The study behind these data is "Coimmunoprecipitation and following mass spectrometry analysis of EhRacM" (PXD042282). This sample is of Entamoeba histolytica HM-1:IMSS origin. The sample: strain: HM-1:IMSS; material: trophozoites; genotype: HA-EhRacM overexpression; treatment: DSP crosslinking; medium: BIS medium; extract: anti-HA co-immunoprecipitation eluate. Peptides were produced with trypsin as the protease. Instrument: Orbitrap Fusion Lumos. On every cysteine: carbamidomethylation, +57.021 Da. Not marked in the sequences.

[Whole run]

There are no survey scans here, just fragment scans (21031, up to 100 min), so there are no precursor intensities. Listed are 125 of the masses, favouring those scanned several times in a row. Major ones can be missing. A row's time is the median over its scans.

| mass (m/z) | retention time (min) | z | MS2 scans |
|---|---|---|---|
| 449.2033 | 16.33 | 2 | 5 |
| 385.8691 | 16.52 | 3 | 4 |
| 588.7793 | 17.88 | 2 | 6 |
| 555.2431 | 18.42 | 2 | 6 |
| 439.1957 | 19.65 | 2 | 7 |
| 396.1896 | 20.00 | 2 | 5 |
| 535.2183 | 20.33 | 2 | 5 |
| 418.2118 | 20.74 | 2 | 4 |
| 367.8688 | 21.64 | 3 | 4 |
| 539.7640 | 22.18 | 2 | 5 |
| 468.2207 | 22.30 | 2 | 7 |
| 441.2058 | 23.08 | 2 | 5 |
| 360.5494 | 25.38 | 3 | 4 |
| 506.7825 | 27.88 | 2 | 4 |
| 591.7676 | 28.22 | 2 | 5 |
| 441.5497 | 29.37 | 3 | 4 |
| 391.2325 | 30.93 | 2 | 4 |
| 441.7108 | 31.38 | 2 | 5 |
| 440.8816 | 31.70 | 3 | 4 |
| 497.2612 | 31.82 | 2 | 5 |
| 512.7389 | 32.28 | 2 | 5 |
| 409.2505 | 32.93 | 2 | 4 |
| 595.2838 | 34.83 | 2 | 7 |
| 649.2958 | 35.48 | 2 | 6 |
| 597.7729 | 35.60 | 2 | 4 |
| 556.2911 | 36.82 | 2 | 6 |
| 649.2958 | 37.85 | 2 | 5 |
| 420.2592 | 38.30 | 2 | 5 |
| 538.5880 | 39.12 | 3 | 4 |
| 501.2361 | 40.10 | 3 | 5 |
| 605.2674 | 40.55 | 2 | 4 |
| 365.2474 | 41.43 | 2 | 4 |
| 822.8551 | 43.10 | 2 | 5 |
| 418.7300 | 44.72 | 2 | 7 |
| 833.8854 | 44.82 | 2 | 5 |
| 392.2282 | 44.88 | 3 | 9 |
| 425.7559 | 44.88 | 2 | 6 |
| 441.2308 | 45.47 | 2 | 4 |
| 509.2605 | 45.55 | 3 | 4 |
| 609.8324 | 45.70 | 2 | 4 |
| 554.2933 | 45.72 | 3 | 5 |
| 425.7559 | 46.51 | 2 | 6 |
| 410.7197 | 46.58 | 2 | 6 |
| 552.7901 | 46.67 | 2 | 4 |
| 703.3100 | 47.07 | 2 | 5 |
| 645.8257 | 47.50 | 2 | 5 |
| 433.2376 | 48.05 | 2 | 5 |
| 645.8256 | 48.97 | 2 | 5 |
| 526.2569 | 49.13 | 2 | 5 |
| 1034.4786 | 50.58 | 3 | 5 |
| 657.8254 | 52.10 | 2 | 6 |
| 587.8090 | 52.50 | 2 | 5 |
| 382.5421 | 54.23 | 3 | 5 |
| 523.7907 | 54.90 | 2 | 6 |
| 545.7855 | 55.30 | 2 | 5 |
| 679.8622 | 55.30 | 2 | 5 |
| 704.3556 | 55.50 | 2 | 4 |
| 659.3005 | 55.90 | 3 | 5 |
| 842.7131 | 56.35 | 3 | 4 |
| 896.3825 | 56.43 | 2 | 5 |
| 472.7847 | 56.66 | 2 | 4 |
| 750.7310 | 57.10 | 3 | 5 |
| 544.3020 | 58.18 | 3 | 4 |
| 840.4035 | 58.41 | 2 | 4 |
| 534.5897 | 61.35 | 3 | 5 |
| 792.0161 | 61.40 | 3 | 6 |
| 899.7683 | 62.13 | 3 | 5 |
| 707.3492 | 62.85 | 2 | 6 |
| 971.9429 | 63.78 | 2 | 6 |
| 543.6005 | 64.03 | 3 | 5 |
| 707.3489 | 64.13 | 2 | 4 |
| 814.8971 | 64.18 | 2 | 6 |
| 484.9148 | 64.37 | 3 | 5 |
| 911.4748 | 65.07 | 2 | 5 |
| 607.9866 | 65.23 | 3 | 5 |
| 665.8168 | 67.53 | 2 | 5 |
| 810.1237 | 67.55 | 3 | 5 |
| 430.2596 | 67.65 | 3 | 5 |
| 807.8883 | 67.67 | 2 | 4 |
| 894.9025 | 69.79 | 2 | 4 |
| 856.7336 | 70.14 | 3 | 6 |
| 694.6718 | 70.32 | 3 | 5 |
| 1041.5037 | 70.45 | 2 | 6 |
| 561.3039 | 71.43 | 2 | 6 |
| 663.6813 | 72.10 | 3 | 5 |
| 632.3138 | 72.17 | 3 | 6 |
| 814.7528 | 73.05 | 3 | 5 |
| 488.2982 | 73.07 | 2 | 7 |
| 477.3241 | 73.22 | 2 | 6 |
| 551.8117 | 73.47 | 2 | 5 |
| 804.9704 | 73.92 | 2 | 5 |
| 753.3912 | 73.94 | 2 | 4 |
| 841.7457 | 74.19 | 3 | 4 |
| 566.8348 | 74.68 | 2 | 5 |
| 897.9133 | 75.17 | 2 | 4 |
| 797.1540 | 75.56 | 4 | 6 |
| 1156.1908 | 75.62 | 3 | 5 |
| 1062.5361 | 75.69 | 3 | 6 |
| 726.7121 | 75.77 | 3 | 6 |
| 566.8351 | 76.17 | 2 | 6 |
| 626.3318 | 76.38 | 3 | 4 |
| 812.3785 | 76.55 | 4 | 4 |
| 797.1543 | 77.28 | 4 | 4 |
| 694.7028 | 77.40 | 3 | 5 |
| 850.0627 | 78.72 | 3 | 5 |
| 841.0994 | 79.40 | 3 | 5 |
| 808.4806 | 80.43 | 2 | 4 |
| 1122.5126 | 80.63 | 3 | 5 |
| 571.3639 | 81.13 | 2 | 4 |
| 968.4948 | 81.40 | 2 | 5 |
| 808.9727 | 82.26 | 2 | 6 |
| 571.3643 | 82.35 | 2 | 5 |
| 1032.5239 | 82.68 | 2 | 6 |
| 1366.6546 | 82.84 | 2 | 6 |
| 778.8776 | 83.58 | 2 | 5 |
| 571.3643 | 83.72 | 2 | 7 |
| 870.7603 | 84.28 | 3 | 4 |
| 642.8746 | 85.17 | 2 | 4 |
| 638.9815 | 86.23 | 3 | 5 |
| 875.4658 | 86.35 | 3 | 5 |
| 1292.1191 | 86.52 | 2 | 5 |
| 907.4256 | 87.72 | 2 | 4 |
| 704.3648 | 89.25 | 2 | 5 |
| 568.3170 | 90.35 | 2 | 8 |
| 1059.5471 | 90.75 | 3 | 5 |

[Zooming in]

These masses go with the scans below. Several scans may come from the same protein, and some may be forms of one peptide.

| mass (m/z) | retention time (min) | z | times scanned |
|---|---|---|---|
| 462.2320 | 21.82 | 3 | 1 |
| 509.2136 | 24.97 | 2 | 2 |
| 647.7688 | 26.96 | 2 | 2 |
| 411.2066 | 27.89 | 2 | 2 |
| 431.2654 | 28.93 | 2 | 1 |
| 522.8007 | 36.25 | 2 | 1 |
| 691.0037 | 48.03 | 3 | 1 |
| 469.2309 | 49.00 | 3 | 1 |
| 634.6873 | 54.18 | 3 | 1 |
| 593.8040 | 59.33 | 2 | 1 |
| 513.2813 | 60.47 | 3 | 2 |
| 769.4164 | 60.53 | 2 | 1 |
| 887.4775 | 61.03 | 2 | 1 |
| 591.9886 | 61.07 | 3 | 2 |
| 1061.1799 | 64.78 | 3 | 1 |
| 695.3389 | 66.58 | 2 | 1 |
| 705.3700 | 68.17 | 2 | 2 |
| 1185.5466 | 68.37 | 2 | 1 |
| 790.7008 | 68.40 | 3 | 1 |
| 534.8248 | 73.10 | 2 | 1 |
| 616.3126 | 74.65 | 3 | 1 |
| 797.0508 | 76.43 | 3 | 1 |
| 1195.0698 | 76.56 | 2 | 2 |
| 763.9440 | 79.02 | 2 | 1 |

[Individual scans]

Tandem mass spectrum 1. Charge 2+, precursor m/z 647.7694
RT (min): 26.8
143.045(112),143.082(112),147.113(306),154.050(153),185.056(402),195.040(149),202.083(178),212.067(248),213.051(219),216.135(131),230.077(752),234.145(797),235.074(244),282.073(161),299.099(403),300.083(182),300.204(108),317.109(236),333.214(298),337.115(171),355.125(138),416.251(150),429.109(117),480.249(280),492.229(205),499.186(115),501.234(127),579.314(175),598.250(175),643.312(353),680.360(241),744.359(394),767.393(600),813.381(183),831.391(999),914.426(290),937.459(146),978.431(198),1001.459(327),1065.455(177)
Annotated peaks: y1 at 147.113; y2 at 234.145; y3 at 333.214; y4 at 480.249; y5 at 643.312; y6 at 744.359; y7 at 831.391; y8 at 978.431; y9 at 1065.455; b2 at 230.077; b3 at 317.109; y2-H2O at 216.135; y4-CH4SO at 416.251; y5-CH4SO at 579.314; y6-CH4SO at 680.360; y7-CH4SO at 767.393; y7-H2O at 813.381; y8-CH4SO at 914.426; y9-CH4SO at 1001.459; b2-H2O at 212.067; b2-NH3 at 213.051; b3-H2O at 299.099; b3-NH3 at 300.083; a2 at 202.083; internal SM(ox) at 235.074; internal M(ox)STY at 499.186
Proposed peptide: DNSM(ox)STYM(ox)VSK
ID confidence: 99%

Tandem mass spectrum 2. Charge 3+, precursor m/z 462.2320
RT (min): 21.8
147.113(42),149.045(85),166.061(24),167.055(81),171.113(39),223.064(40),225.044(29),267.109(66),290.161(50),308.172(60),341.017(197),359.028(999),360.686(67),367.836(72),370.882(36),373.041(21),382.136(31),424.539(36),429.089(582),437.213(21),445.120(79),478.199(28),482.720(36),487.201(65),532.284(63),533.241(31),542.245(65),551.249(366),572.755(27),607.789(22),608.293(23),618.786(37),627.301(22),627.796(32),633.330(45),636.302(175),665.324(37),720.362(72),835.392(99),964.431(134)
Annotated peaks: y1 at 147.113; y4 at 532.284; y5 at 633.330; y6 at 720.362; y6++ at 360.686; y7 at 835.392; y8 at 964.431; y8++ at 482.720; y9++ at 551.249; y9+++ at 367.836; y10++ at 607.789; y11++ at 636.302; y11+++ at 424.539; b2 at 171.113; b6 at 665.324; y9-H2O++ at 542.245; y11-H2O++ at 627.301; internal GIH at 308.172; internal HED at 382.136; internal GIHE at 437.213; y10++ 13C at 608.293
Proposed peptide: LGIHEDSTNRDK
ID confidence: 99%

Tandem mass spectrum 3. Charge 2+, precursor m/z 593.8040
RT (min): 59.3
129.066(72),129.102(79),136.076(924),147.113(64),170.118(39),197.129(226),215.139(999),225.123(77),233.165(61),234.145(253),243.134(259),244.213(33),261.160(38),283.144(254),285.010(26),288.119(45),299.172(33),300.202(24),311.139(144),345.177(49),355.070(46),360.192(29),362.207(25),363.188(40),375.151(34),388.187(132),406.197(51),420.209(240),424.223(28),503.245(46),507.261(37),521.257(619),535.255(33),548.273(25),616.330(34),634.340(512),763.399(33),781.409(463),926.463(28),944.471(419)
Annotated peaks: y1 at 147.113; y2 at 234.145; y3 at 363.188; y4 at 420.209; y5 at 521.257; y6 at 634.340; y7 at 781.409; y8 at 944.471; b2 at 243.134; b3 at 406.197; y1-H2O at 129.102; y3-H2O at 345.177; y5-H2O at 503.245; y6-H2O at 616.330; y7-H2O at 763.399; y8-H2O at 926.463; b2-H2O at 225.123; b3-H2O at 388.187; b4-H2O at 535.255; a2 at 215.139; internal FI-CO at 233.165; internal FI at 261.160; internal YF-CO at 283.144; internal TGE at 288.119; internal YF at 311.139; internal FIT at 362.207; internal TGES at 375.151; internal IYF at 424.223; Y immonium at 136.076
Proposed peptide: EIYFITGESK
ID confidence: 99%

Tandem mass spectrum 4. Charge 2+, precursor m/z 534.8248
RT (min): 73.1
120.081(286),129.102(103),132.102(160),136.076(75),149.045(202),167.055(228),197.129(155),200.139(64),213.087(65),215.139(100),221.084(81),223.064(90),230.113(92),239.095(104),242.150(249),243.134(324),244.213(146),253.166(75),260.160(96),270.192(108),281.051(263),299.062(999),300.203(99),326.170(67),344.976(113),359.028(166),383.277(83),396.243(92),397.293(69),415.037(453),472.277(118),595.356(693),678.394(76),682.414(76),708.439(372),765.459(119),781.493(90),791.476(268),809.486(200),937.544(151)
Annotated peaks: y1 at 132.102; y2 at 260.160; b2 at 270.192; b3 at 383.277; b5 at 595.356; b6 at 708.439; b7 at 809.486; b8 at 937.544; y2-H2O at 242.150; y2-NH3 at 243.134; b2-NH3 at 253.166; b7-H2O at 791.476; b7-H2O++ at 396.243; a7 at 781.493; internal IPD at 326.170
Proposed peptide: IRIPDLTQI
ID confidence: 99%

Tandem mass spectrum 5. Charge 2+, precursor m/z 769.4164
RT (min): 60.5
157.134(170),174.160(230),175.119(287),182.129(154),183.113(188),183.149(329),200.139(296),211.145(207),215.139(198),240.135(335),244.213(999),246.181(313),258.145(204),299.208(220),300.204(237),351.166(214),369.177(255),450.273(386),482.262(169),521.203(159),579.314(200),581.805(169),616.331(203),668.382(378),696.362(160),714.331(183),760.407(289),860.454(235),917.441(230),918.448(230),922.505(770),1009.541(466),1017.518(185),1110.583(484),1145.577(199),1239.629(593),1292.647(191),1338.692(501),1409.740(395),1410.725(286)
Annotated peaks: y2 at 246.181; y4 at 450.273; y5 at 579.314; y8 at 922.505; y9 at 1009.541; y10 at 1110.583; y11 at 1239.629; y12 at 1338.692; y13 at 1409.740; b2 at 200.139; b3 at 299.208; b6 at 616.331; b8 at 860.454; b11 at 1145.577; b12 at 1292.647; b13++ at 696.362; b2-H2O at 182.129; b2-NH3 at 183.113; p-H2O++ at 760.407
Proposed peptide: KAVETSPFVEGFVK
ID confidence: 99%

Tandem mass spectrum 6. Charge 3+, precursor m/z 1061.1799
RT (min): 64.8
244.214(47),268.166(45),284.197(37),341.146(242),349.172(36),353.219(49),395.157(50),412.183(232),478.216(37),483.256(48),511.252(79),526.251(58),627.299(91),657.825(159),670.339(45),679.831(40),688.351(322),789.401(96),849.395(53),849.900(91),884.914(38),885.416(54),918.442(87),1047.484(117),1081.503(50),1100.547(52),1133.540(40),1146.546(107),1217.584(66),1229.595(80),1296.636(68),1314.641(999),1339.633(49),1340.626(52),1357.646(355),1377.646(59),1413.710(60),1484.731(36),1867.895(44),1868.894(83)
Annotated peaks: y3 at 349.172; y4 at 478.216; y6 at 688.351; y7 at 789.401; y8 at 918.442; y9 at 1047.484; y10 at 1146.546; y11 at 1217.584; y12 at 1314.641; y12++ at 657.825; y13 at 1413.710; b3 at 284.197; b10 at 1100.547; b11 at 1229.595; b12 at 1357.646; b15++ at 849.395; b16++ at 884.914; b17 at 1867.895; y6-H2O at 670.339; y12-H2O at 1296.636; b4-H2O at 353.219; b12-H2O at 1339.633; b12-NH3 at 1340.626; internal AVP at 268.166; internal PNE at 341.146; internal PNEA at 412.183; internal PNEAV at 511.252; internal PAVEE at 526.251; internal PAVEET at 627.299; b15++ 13C at 849.900; b16++ 13C at 885.416; b17 13C at 1868.894
Proposed peptide: LGLSLDDKEEEQPNEAVPAVEETPIEDSK
ID confidence: 99%

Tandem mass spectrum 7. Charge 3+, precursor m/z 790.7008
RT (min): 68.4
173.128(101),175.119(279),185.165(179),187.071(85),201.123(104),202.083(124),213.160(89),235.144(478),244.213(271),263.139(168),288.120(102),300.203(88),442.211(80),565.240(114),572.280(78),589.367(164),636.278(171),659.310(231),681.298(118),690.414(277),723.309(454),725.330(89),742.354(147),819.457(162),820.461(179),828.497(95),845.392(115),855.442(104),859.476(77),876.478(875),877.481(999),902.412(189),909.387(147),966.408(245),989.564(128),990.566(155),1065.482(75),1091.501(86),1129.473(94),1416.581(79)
Annotated peaks: y1 at 175.119; y4 at 565.240; y5 at 636.278; y6 at 723.309; y7 at 909.387; y8 at 966.408; y9 at 1129.473; y12 at 1416.581; b2 at 213.160; b7 at 742.354; b8 at 855.442; y5-CH4SO at 572.280; y6-CH4SO at 659.310; y7-CH4SO at 845.392; y8-CH4SO at 902.412; b7-NH3 at 725.330; a2 at 185.165; internal TGE at 288.120; internal PCAL at 442.211
Proposed peptide: LVNSPCALVTGEYGWSANM(ox)ER
ID confidence: 99%
Probably co-isolated: YVNDLHNSFSNSLGETSTLLR [z=3] - b2 at 263.139; y5 at 589.367; y6 at 690.414; y7 at 819.457; y8 at 876.478; y9 at 989.564

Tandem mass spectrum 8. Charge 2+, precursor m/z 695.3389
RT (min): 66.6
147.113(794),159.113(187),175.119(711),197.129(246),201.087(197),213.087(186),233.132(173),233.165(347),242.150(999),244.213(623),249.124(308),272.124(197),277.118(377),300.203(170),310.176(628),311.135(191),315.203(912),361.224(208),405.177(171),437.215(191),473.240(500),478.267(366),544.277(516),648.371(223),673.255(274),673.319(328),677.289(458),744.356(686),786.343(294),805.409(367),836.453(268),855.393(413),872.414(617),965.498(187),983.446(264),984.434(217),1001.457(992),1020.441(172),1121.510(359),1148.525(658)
Annotated peaks: y1 at 147.113; y2 at 310.176; y3 at 473.240; y4 at 544.277; y5 at 673.319; y6 at 744.356; y7 at 872.414; y8 at 1001.457; y9 at 1148.525; b3 at 242.150; y7-NH3 at 855.393; y8-H2O at 983.446; y8-NH3 at 984.434; internal AE at 201.087; internal FE-CO at 249.124; internal AEA at 272.124; internal FE at 277.118; internal FEQ at 405.177
Proposed peptide: AGLFEQAEAYYK
ID confidence: 99%

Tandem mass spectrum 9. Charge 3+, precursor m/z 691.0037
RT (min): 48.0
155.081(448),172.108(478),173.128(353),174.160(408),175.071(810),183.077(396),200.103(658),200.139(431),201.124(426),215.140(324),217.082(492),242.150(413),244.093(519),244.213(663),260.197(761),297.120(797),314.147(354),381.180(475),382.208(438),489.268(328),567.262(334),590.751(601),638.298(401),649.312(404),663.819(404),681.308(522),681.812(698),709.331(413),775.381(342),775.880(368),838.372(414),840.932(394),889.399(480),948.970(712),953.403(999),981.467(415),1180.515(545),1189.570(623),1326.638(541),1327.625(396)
Annotated peaks: y2 at 260.197; y4 at 489.268; y10 at 1189.570; y11 at 1326.638; y11++ at 663.819; y14++ at 840.932; y16++ at 948.970; b2 at 175.071; y13-H2O++ at 775.381; y13-NH3++ at 775.880; b3-H2O at 244.093
Proposed peptide: SSSEIQIHEETNNINDIK
ID confidence: 90%
Probably co-isolated: QANIDEAAWM(ox)SK [z=2] - b2 at 200.103; b3 at 314.147; y3 at 381.180; y4 at 567.262; y5 at 638.298; y6 at 709.331; y7 at 838.372; y8 at 953.403

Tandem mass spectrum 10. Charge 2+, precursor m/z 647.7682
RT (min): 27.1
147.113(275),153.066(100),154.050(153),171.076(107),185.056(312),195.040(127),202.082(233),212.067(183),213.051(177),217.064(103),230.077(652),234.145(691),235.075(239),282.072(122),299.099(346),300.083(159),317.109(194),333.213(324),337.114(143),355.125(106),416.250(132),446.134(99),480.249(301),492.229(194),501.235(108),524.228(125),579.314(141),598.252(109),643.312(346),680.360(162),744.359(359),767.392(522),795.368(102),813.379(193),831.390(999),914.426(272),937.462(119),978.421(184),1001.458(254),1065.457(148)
Same precursor as scan 1 and at about the same time. Shared peaks include scan 1's y2, y3, y4, y5, y6, y7, y8 and y9.
Annotated peaks: y1 at 147.113; y2 at 234.145; y3 at 333.213; y4 at 480.249; y5 at 643.312; y6 at 744.359; y7 at 831.390; y8 at 978.421; y9 at 1065.457; b2 at 230.077; b3 at 317.109; y4-CH4SO at 416.250; y5-CH4SO at 579.314; y6-CH4SO at 680.360; y7-CH4SO at 767.392; y7-H2O at 813.379; y8-CH4SO at 914.426; y9-CH4SO at 1001.458; y9-H2O++ at 524.228; b2-H2O at 212.067; b2-NH3 at 213.051; b3-H2O at 299.099; b3-NH3 at 300.083; b4-H2O at 446.134; a2 at 202.082; internal SM(ox)-H2O at 217.064; internal SM(ox) at 235.075
Proposed peptide: DNSM(ox)STYM(ox)VSK
ID confidence: 99%

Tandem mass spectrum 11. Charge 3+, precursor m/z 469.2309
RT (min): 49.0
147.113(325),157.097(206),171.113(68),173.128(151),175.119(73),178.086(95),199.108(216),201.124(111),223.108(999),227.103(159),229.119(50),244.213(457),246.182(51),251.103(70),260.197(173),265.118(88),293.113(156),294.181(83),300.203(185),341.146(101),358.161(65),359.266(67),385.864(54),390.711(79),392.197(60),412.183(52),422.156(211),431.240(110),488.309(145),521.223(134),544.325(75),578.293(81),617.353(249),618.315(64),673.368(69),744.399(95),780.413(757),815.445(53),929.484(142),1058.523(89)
Annotated peaks: y1 at 147.113; y2 at 294.181; y3 at 431.240; y4 at 544.325; y5 at 673.368; y6 at 744.399; y7 at 815.445; y8 at 929.484; y9 at 1058.523; y10++ at 578.293; y10+++ at 385.864; b2 at 251.103; a2 at 223.108; internal PEN at 341.146; internal PENA at 412.183
Proposed peptide: SYPENAAELHFK
ID confidence: 99%

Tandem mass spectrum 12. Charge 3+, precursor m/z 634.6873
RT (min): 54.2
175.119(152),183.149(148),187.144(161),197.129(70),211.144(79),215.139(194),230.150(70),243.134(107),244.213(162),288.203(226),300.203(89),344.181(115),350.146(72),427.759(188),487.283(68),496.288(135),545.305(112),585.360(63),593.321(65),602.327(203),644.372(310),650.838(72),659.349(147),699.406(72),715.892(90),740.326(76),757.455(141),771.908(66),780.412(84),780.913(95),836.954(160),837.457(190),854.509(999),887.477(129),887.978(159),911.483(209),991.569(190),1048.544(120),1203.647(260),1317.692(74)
Annotated peaks: y1 at 175.119; y2 at 288.203; y4 at 545.305; y5 at 644.372; y6 at 757.455; y7 at 854.509; y7++ at 427.759; y8 at 991.569; y8++ at 496.288; y10 at 1203.647; y10++ at 602.327; y11 at 1317.692; y11++ at 659.349; y12++ at 715.892; y13++ at 780.412; y14++ at 836.954; y15++ at 887.477; b2 at 230.150; b5 at 585.360; b6 at 699.406; b8 at 911.483; b9 at 1048.544; y8-H2O++ at 487.283; y10-H2O++ at 593.321; y11-NH3++ at 650.838; internal PI-CO at 183.149; internal TL-CO at 187.144; internal TL-H2O at 197.129; internal PI at 211.144; internal TL at 215.139; internal LE at 243.134; internal TLE at 344.181; internal PDH at 350.146; y13++ 13C at 780.913; y14++ 13C at 837.457; y15++ 13C at 887.978
Proposed peptide: KTLEINPDHPIVQELR
ID confidence: 99%

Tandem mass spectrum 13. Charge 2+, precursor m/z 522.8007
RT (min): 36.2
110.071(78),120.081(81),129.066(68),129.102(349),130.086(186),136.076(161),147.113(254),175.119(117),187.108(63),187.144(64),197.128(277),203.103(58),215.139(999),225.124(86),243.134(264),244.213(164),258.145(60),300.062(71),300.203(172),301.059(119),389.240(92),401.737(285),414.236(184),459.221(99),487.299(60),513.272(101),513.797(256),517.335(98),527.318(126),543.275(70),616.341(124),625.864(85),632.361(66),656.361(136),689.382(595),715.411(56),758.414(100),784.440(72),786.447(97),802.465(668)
Annotated peaks: y1 at 147.113; y3 at 389.240; y4 at 517.335; y5 at 632.361; y6 at 689.382; y7 at 802.465; y7++ at 401.737; b2 at 243.134; b6 at 656.361; y1-H2O at 129.102; y1-NH3 at 130.086; y2-H2O at 258.145; b2-H2O at 225.124; a2 at 215.139; p-H2O++ at 513.797; internal LGDK at 414.236
Proposed peptide: EILGDKIEK
ID confidence: 98%

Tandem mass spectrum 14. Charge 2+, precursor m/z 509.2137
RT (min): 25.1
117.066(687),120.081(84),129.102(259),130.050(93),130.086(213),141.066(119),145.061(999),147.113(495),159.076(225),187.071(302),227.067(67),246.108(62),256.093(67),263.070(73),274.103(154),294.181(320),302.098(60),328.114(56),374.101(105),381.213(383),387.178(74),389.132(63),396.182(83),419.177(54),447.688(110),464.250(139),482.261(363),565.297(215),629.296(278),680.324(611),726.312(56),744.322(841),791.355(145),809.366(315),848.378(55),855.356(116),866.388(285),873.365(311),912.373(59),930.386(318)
Annotated peaks: y1 at 147.113; y2 at 294.181; y3 at 381.213; y4 at 482.261; y5 at 629.296; y6 at 744.322; y7 at 873.365; y8 at 930.386; b2 at 145.061; b3 at 274.103; b4 at 389.132; y1-H2O at 129.102; y1-NH3 at 130.086; y4-H2O at 464.250; y5-CH4SO at 565.297; y6-CH4SO at 680.324; y6-H2O at 726.312; y7-CH4SO at 809.366; y7-H2O at 855.356; y8-CH4SO at 866.388; y8-H2O at 912.373; b3-H2O at 256.093; a2 at 117.066; a3 at 246.108; internal GE-CO at 159.076; internal GE at 187.071; internal DM(ox) at 263.070; internal GED at 302.098; F immonium at 120.081
Proposed peptide: SGEDM(ox)TSFK
ID confidence: 99%

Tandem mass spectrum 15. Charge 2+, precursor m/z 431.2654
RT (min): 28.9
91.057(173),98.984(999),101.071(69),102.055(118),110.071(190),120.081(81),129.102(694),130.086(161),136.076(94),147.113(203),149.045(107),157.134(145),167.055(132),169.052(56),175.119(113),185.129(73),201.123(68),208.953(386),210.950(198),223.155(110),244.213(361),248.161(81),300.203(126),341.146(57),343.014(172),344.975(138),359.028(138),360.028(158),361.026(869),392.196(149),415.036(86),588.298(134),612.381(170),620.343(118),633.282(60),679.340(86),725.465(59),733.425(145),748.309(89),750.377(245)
Annotated peaks: y1 at 147.113; y2 at 248.161; y5 at 620.343; y6 at 733.425; y1-H2O at 129.102; y1-NH3 at 130.086
Proposed peptide: KLVCITK
ID confidence: 90%

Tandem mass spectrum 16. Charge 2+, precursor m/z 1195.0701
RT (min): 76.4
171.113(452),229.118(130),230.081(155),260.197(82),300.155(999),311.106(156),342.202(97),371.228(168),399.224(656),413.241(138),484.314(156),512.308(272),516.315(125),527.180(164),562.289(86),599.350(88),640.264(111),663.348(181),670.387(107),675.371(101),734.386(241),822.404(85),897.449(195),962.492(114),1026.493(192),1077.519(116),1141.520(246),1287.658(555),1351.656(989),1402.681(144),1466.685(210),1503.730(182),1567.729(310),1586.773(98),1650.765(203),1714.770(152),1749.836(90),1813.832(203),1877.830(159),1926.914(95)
Annotated peaks: y2 at 260.197; y4 at 516.315; y5 at 663.348; y6 at 734.386; y7 at 897.449; y8 at 1026.493; y9 at 1141.520; y11 at 1351.656; y12 at 1466.685; y13 at 1567.729; y14 at 1714.770; y15 at 1877.830; b2 at 171.113; b3 at 300.155; b4 at 399.224; b5 at 512.308; b6 at 675.371; b7 at 822.404; y3-NH3 at 371.228; y5-CH4SO at 599.350; y6-CH4SO at 670.387; y8-CH4SO at 962.492; y9-CH4SO at 1077.519; y11-CH4SO at 1287.658; y12-CH4SO at 1402.681; y13-CH4SO at 1503.730; y14-CH4SO at 1650.765; y15-CH4SO at 1813.832; y16-CH4SO at 1926.914; a5 at 484.314; internal EV at 229.118; internal YM(ox) at 311.106; internal IEV at 342.202; internal YM(ox)TD at 527.180
Proposed peptide: GIEVLYM(ox)TDPIDEYAM(ox)QQLK
ID confidence: 99%

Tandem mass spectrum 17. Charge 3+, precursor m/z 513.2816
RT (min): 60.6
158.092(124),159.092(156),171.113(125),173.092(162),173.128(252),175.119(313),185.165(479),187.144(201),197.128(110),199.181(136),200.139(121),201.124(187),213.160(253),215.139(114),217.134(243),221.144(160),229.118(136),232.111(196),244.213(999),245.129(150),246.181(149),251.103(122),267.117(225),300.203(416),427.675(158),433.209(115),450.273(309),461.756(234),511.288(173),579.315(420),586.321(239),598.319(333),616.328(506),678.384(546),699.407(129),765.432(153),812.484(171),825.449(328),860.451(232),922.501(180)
The same neutral mass as scan 5, at another charge and at about the same time. Recurring here: that scan's b2, b6, b8, y2, y4, y5 and y8.
Annotated peaks: y2 at 246.181; y3++ at 197.128; y4 at 450.273; y5 at 579.315; y6 at 678.384; y7 at 825.449; y8 at 922.501; y8++ at 461.756; b2 at 200.139; b6 at 616.328; b8 at 860.451; b5-H2O at 511.288; b6-H2O at 598.319; internal TSPF at 433.209
Proposed peptide: KAVETSPFVEGFVK
ID confidence: 99%

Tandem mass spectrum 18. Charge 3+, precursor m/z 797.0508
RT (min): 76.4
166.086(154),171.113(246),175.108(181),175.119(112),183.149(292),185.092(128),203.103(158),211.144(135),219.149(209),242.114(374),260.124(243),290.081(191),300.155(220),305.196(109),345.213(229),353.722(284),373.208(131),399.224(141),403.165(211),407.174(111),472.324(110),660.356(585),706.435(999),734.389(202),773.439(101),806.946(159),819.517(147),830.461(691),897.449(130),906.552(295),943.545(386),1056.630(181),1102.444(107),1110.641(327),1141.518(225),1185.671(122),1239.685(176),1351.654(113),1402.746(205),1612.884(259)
The same neutral mass as scan 16, at another charge and at about the same time. The peaks in common include scan 16's b2, b3, b4, y6, y7, y9 and y11.
Annotated peaks: y6 at 734.389; y7 at 897.449; y9 at 1141.518; y11 at 1351.654; b2 at 171.113; b3 at 300.155; b4 at 399.224
Proposed peptide: GIEVLYM(ox)TDPIDEYAM(ox)QQLK
ID confidence: 90%
Probably co-isolated: TTGIVM(ox)DSGDGVSHTVPIYEGFSLPHAILR [z=4] - y1 at 175.119; b2 at 203.103; b3 at 260.124; b4 at 373.208; y4 at 472.324; y6 at 706.435; y7 at 819.517; y8 at 906.552; y10 at 1110.641; y11 at 1239.685; y12 at 1402.746; y14 at 1612.884

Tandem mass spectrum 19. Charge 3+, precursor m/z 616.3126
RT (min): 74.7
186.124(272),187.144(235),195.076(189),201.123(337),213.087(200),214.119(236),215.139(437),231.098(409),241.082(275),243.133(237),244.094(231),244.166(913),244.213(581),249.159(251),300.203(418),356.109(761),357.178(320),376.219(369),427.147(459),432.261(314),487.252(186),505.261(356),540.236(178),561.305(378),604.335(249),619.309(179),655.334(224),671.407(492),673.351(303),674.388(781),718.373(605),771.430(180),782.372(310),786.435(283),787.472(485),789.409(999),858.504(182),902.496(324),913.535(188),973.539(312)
Annotated peaks: y3 at 376.219; y4 at 505.261; y5 at 604.335; y6 at 718.373; y7 at 789.409; y8 at 902.496; b2 at 243.133; b3 at 357.178; b5 at 619.309; b6 at 782.372; y4-H2O at 487.252; a2 at 215.139
Proposed peptide: IENVYYYIANVETQK
ID confidence: 99%
Probably co-isolated: KNETVTLM(ox)EIVNTLPK [z=3] - y2 at 244.166; y6 at 671.407; b6 at 673.351; b7 at 786.435; y8 at 913.535

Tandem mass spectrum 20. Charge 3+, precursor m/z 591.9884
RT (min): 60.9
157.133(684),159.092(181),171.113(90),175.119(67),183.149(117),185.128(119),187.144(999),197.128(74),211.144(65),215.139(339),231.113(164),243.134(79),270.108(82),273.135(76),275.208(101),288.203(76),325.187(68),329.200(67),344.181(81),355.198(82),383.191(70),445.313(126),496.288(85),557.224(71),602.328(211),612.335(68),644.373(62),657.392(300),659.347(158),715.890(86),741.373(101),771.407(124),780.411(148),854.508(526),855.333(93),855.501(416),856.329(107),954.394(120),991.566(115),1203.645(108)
Compared with scan 12, this peptide measures about 128.10 Da lighter. The peaks in common include scan 12's y7, y8, y8++, y10, y10++, y11++, y12++ and y13++.
Annotated peaks: y1 at 175.119; y2 at 288.203; y5 at 644.373; y7 at 854.508; y8 at 991.566; y8++ at 496.288; y10 at 1203.645; y10++ at 602.328; y11++ at 659.347; y12++ at 715.890; y13++ at 780.411; b2 at 215.139; b3 at 344.181; y13-H2O++ at 771.407; b2-H2O at 197.128; a2 at 187.144; internal PI-CO at 183.149; internal PI at 211.144; internal LE at 243.134; internal INP at 325.187
Proposed peptide: TLEINPDHPIVQELR
ID confidence: 99%

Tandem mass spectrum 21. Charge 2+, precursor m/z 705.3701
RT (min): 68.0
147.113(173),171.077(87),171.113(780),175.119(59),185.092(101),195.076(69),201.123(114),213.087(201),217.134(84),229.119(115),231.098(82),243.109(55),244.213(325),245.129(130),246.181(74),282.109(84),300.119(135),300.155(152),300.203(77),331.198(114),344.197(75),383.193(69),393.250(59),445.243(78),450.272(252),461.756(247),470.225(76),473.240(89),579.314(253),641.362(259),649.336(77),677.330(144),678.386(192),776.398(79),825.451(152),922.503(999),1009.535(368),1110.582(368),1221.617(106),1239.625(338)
Compared with scan 5, this peptide measures about 128.09 Da lighter. Recurring here: scan 5's y2, y4, y5, y8, y9, y10 and y11. Moved by the same mass: scan 5's b3 to 171.113 (b2 here).
Annotated peaks: y1 at 147.113; y2 at 246.181; y3 at 393.250; y4 at 450.272; y5 at 579.314; y6 at 678.386; y7 at 825.451; y8 at 922.503; y8++ at 461.756; y9 at 1009.535; y10 at 1110.582; y11 at 1239.625; b2 at 171.113; b3 at 300.155; y11-H2O at 1221.617; b4-H2O at 383.193; b5-H2O at 470.225; internal SP at 185.092; internal VE-CO at 201.123; internal ET-H2O at 213.087; internal PF-CO at 217.134; internal VE at 229.119; internal ET at 231.098; internal PF at 245.129; internal PFV at 344.197; internal PFVE at 473.240; internal PFVEGF at 677.330
Proposed peptide: AVETSPFVEGFVK
ID confidence: 99%

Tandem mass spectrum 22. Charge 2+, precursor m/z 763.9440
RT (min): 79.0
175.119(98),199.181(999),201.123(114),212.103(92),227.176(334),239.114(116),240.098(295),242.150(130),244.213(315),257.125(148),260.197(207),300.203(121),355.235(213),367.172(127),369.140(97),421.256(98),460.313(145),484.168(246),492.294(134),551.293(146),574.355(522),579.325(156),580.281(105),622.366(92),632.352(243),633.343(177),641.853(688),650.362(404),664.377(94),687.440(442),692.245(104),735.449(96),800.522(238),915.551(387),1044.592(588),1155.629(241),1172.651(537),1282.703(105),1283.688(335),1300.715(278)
Annotated peaks: y2 at 260.197; y4 at 460.313; y5 at 574.355; y6 at 687.440; y7 at 800.522; y8 at 915.551; y9 at 1044.592; y10 at 1172.651; y11 at 1300.715; b2 at 227.176; b3 at 355.235; y10-NH3 at 1155.629; y11-H2O at 1282.703; y11-NH3 at 1283.688; y11-H2O++ at 641.853; a2 at 199.181; internal SL at 201.123; internal IQ at 242.150; internal QQ at 257.125
Proposed peptide: LIQQEDLINSLLK
ID confidence: 99%

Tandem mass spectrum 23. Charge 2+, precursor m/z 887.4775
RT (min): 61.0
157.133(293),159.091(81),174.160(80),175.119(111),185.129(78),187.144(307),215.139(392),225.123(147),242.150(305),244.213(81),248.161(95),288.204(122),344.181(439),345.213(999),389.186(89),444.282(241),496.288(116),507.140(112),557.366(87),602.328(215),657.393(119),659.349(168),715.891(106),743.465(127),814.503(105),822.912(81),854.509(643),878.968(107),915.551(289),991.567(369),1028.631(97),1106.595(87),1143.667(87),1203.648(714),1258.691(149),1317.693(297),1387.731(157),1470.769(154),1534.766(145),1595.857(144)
The same neutral mass as scan 20, in a different charge state and at about the same time. Recurring here: that scan's y2, y7, y8, y8++, y10, y10++, y11++ and y12++.
Annotated peaks: y1 at 175.119; y2 at 288.204; y7 at 854.509; y8 at 991.567; y8++ at 496.288; y9 at 1106.595; y10 at 1203.648; y10++ at 602.328; y11 at 1317.693; y11++ at 659.349; y12++ at 715.891; b2 at 215.139; b3 at 344.181; a2 at 187.144; p-NH3++ at 878.968
Proposed peptide: TLEINPDHPIVQELR
ID confidence: 99%
Probably co-isolated: LQM(ox)EDDITASVIVPTK [z=2] - b2 at 242.150; y2 at 248.161; y3 at 345.213; b3 at 389.186; y4 at 444.282; y5 at 557.366; y7 at 743.465; y8 at 814.503; y9 at 915.551; y10 at 1028.631; y11 at 1143.667; y12 at 1258.691; y13 at 1387.731; y14 at 1534.766

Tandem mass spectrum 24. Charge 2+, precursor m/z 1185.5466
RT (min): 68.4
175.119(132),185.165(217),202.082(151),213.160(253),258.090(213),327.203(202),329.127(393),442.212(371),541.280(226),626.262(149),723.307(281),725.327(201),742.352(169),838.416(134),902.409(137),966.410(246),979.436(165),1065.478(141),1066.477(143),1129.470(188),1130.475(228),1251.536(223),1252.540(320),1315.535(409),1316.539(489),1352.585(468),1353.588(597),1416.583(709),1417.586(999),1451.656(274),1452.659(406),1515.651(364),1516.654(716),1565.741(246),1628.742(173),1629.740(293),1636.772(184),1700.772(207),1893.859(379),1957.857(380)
The same neutral mass as scan 7, at another charge and at about the same time. Shared peaks include that scan's b2, b7, y1, y6, y8, y9 and y12.
Annotated peaks: y1 at 175.119; y6 at 723.307; y8 at 966.410; y9 at 1129.470; y11 at 1315.535; y12 at 1416.583; y13 at 1515.651; y14 at 1628.742; b2 at 213.160; b3 at 327.203; b7 at 742.352; y8-CH4SO at 902.409; y9-CH4SO at 1065.478; y11-CH4SO at 1251.536; y12-CH4SO at 1352.585; y13-CH4SO at 1451.656; b7-NH3 at 725.327; b8-NH3 at 838.416; a2 at 185.165; internal PCA at 329.127; internal PCAL at 442.212; internal PCALV at 541.280; y9-CH4SO 13C at 1066.477; y9 13C at 1130.475; y11-CH4SO 13C at 1252.540; y11 13C at 1316.539; y12-CH4SO 13C at 1353.588; y12 13C at 1417.586; y13-CH4SO 13C at 1452.659; y14 13C at 1629.740
Proposed peptide: LVNSPCALVTGEYGWSANM(ox)ER
ID confidence: 99%

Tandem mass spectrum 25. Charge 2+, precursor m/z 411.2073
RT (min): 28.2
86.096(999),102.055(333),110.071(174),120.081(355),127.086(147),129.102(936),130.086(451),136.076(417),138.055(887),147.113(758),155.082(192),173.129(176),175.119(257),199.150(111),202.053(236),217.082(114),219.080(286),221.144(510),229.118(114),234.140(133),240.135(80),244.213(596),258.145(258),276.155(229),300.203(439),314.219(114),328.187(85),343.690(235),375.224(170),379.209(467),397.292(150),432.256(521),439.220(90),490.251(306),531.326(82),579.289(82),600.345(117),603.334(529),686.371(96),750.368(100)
Annotated peaks: y1 at 147.113; y2 at 276.155; y3 at 375.224; y4 at 490.251; y5 at 603.334; y6 at 750.368; b2 at 219.080; y1-H2O at 129.102; y1-NH3 at 130.086; y2-H2O at 258.145; y6-CH4SO at 686.371; b2-CH4SO at 155.082; p-CH4SO++ at 379.209; internal LDV at 328.187; L/I immonium at 86.096; E immonium at 102.055
Proposed peptide: AM(ox)LDVEK
ID confidence: 99%

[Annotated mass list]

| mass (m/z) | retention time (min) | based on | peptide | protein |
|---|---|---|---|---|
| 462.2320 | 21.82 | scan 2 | LGIHEDSTNRDK | Heat shock protein 90, putative (C4MBP1) |
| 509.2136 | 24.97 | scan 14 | SGEDM(ox)TSFK | Heat shock protein 90, putative (C4MBP1) |
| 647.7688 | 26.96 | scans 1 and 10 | DNSM(ox)STYM(ox)VSK | Heat shock protein 90, putative (C4MBP1) |
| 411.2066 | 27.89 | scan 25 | AM(ox)LDVEK | Tetratricopeptide repeat protein (C4LSG4) |
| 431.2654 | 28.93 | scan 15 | KLVCITK | Heat shock protein 90, putative (C4MBP1) |
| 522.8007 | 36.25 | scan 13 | EILGDKIEK | Heat shock protein 90, putative (C4MBP1) |
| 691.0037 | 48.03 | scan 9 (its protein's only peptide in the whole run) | SSSEIQIHEETNNINDIK | Transporter, major facilitator family (C4M0A6) (rests on one peptide) |
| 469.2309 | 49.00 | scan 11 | SYPENAAELHFK | Tetratricopeptide repeat protein (C4LSG4) |
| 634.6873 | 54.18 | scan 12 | KTLEINPDHPIVQELR | Heat shock protein 90, putative (C4MBP1) |
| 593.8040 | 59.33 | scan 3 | EIYFITGESK | Heat shock protein 90, putative (C4MBP1) |
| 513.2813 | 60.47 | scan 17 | KAVETSPFVEGFVK | Heat shock protein 90, putative (C4MBP1) |
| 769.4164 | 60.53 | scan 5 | KAVETSPFVEGFVK | Heat shock protein 90, putative (C4MBP1) |
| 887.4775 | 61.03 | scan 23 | TLEINPDHPIVQELR | Heat shock protein 90, putative (C4MBP1) |
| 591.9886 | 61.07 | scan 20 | TLEINPDHPIVQELR | Heat shock protein 90, putative (C4MBP1) |
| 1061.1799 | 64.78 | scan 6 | LGLSLDDKEEEQPNEAVPAVEETPIEDSK | Heat shock protein 90, putative (C4MBP1) |
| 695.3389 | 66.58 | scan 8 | AGLFEQAEAYYK | Tetratricopeptide repeat protein (C4LSG4) |
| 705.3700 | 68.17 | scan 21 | AVETSPFVEGFVK | Heat shock protein 90, putative (C4MBP1) |
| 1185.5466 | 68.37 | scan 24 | LVNSPCALVTGEYGWSANM(ox)ER | Heat shock protein 90, putative (C4MBP1) |
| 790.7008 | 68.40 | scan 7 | LVNSPCALVTGEYGWSANM(ox)ER | Heat shock protein 90, putative (C4MBP1) |
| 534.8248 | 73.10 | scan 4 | IRIPDLTQI | Tetratricopeptide repeat protein (C4LSG4) |
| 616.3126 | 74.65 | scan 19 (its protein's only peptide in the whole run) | IENVYYYIANVETQK | MRH domain-containing protein (B1N403) (rests on one peptide) |
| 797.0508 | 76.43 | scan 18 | GIEVLYM(ox)TDPIDEYAM(ox)QQLK | Heat shock protein 90, putative (C4MBP1) |
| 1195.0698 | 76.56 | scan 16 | GIEVLYM(ox)TDPIDEYAM(ox)QQLK | Heat shock protein 90, putative (C4MBP1) |
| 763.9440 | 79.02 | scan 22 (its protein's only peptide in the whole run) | LIQQEDLINSLLK | Uncharacterized protein (B1N4D3) (rests on one peptide) |

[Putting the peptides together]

- Scans 1, 2, 3, 5, 6, 7, 10, 12, 13, 14, 15, 16, 17, 18, 20, 21, 23 and 24: 13 peptides of Heat shock protein 90, putative (EHI_102270, C4MBP1). These scans cover residues 438-449, 461-469, 481-504, 506-525, 531-537, 568-576, 583-603, 612-638 and 685-713 of its 718 residues.
- Scans 4, 8, 11 and 25: 4 peptides of Tetratricopeptide repeat protein (EHI_151200, C4LSG4). These scans cover residues 134-145, 151-162, 382-388 and 432-440 of its 440 residues.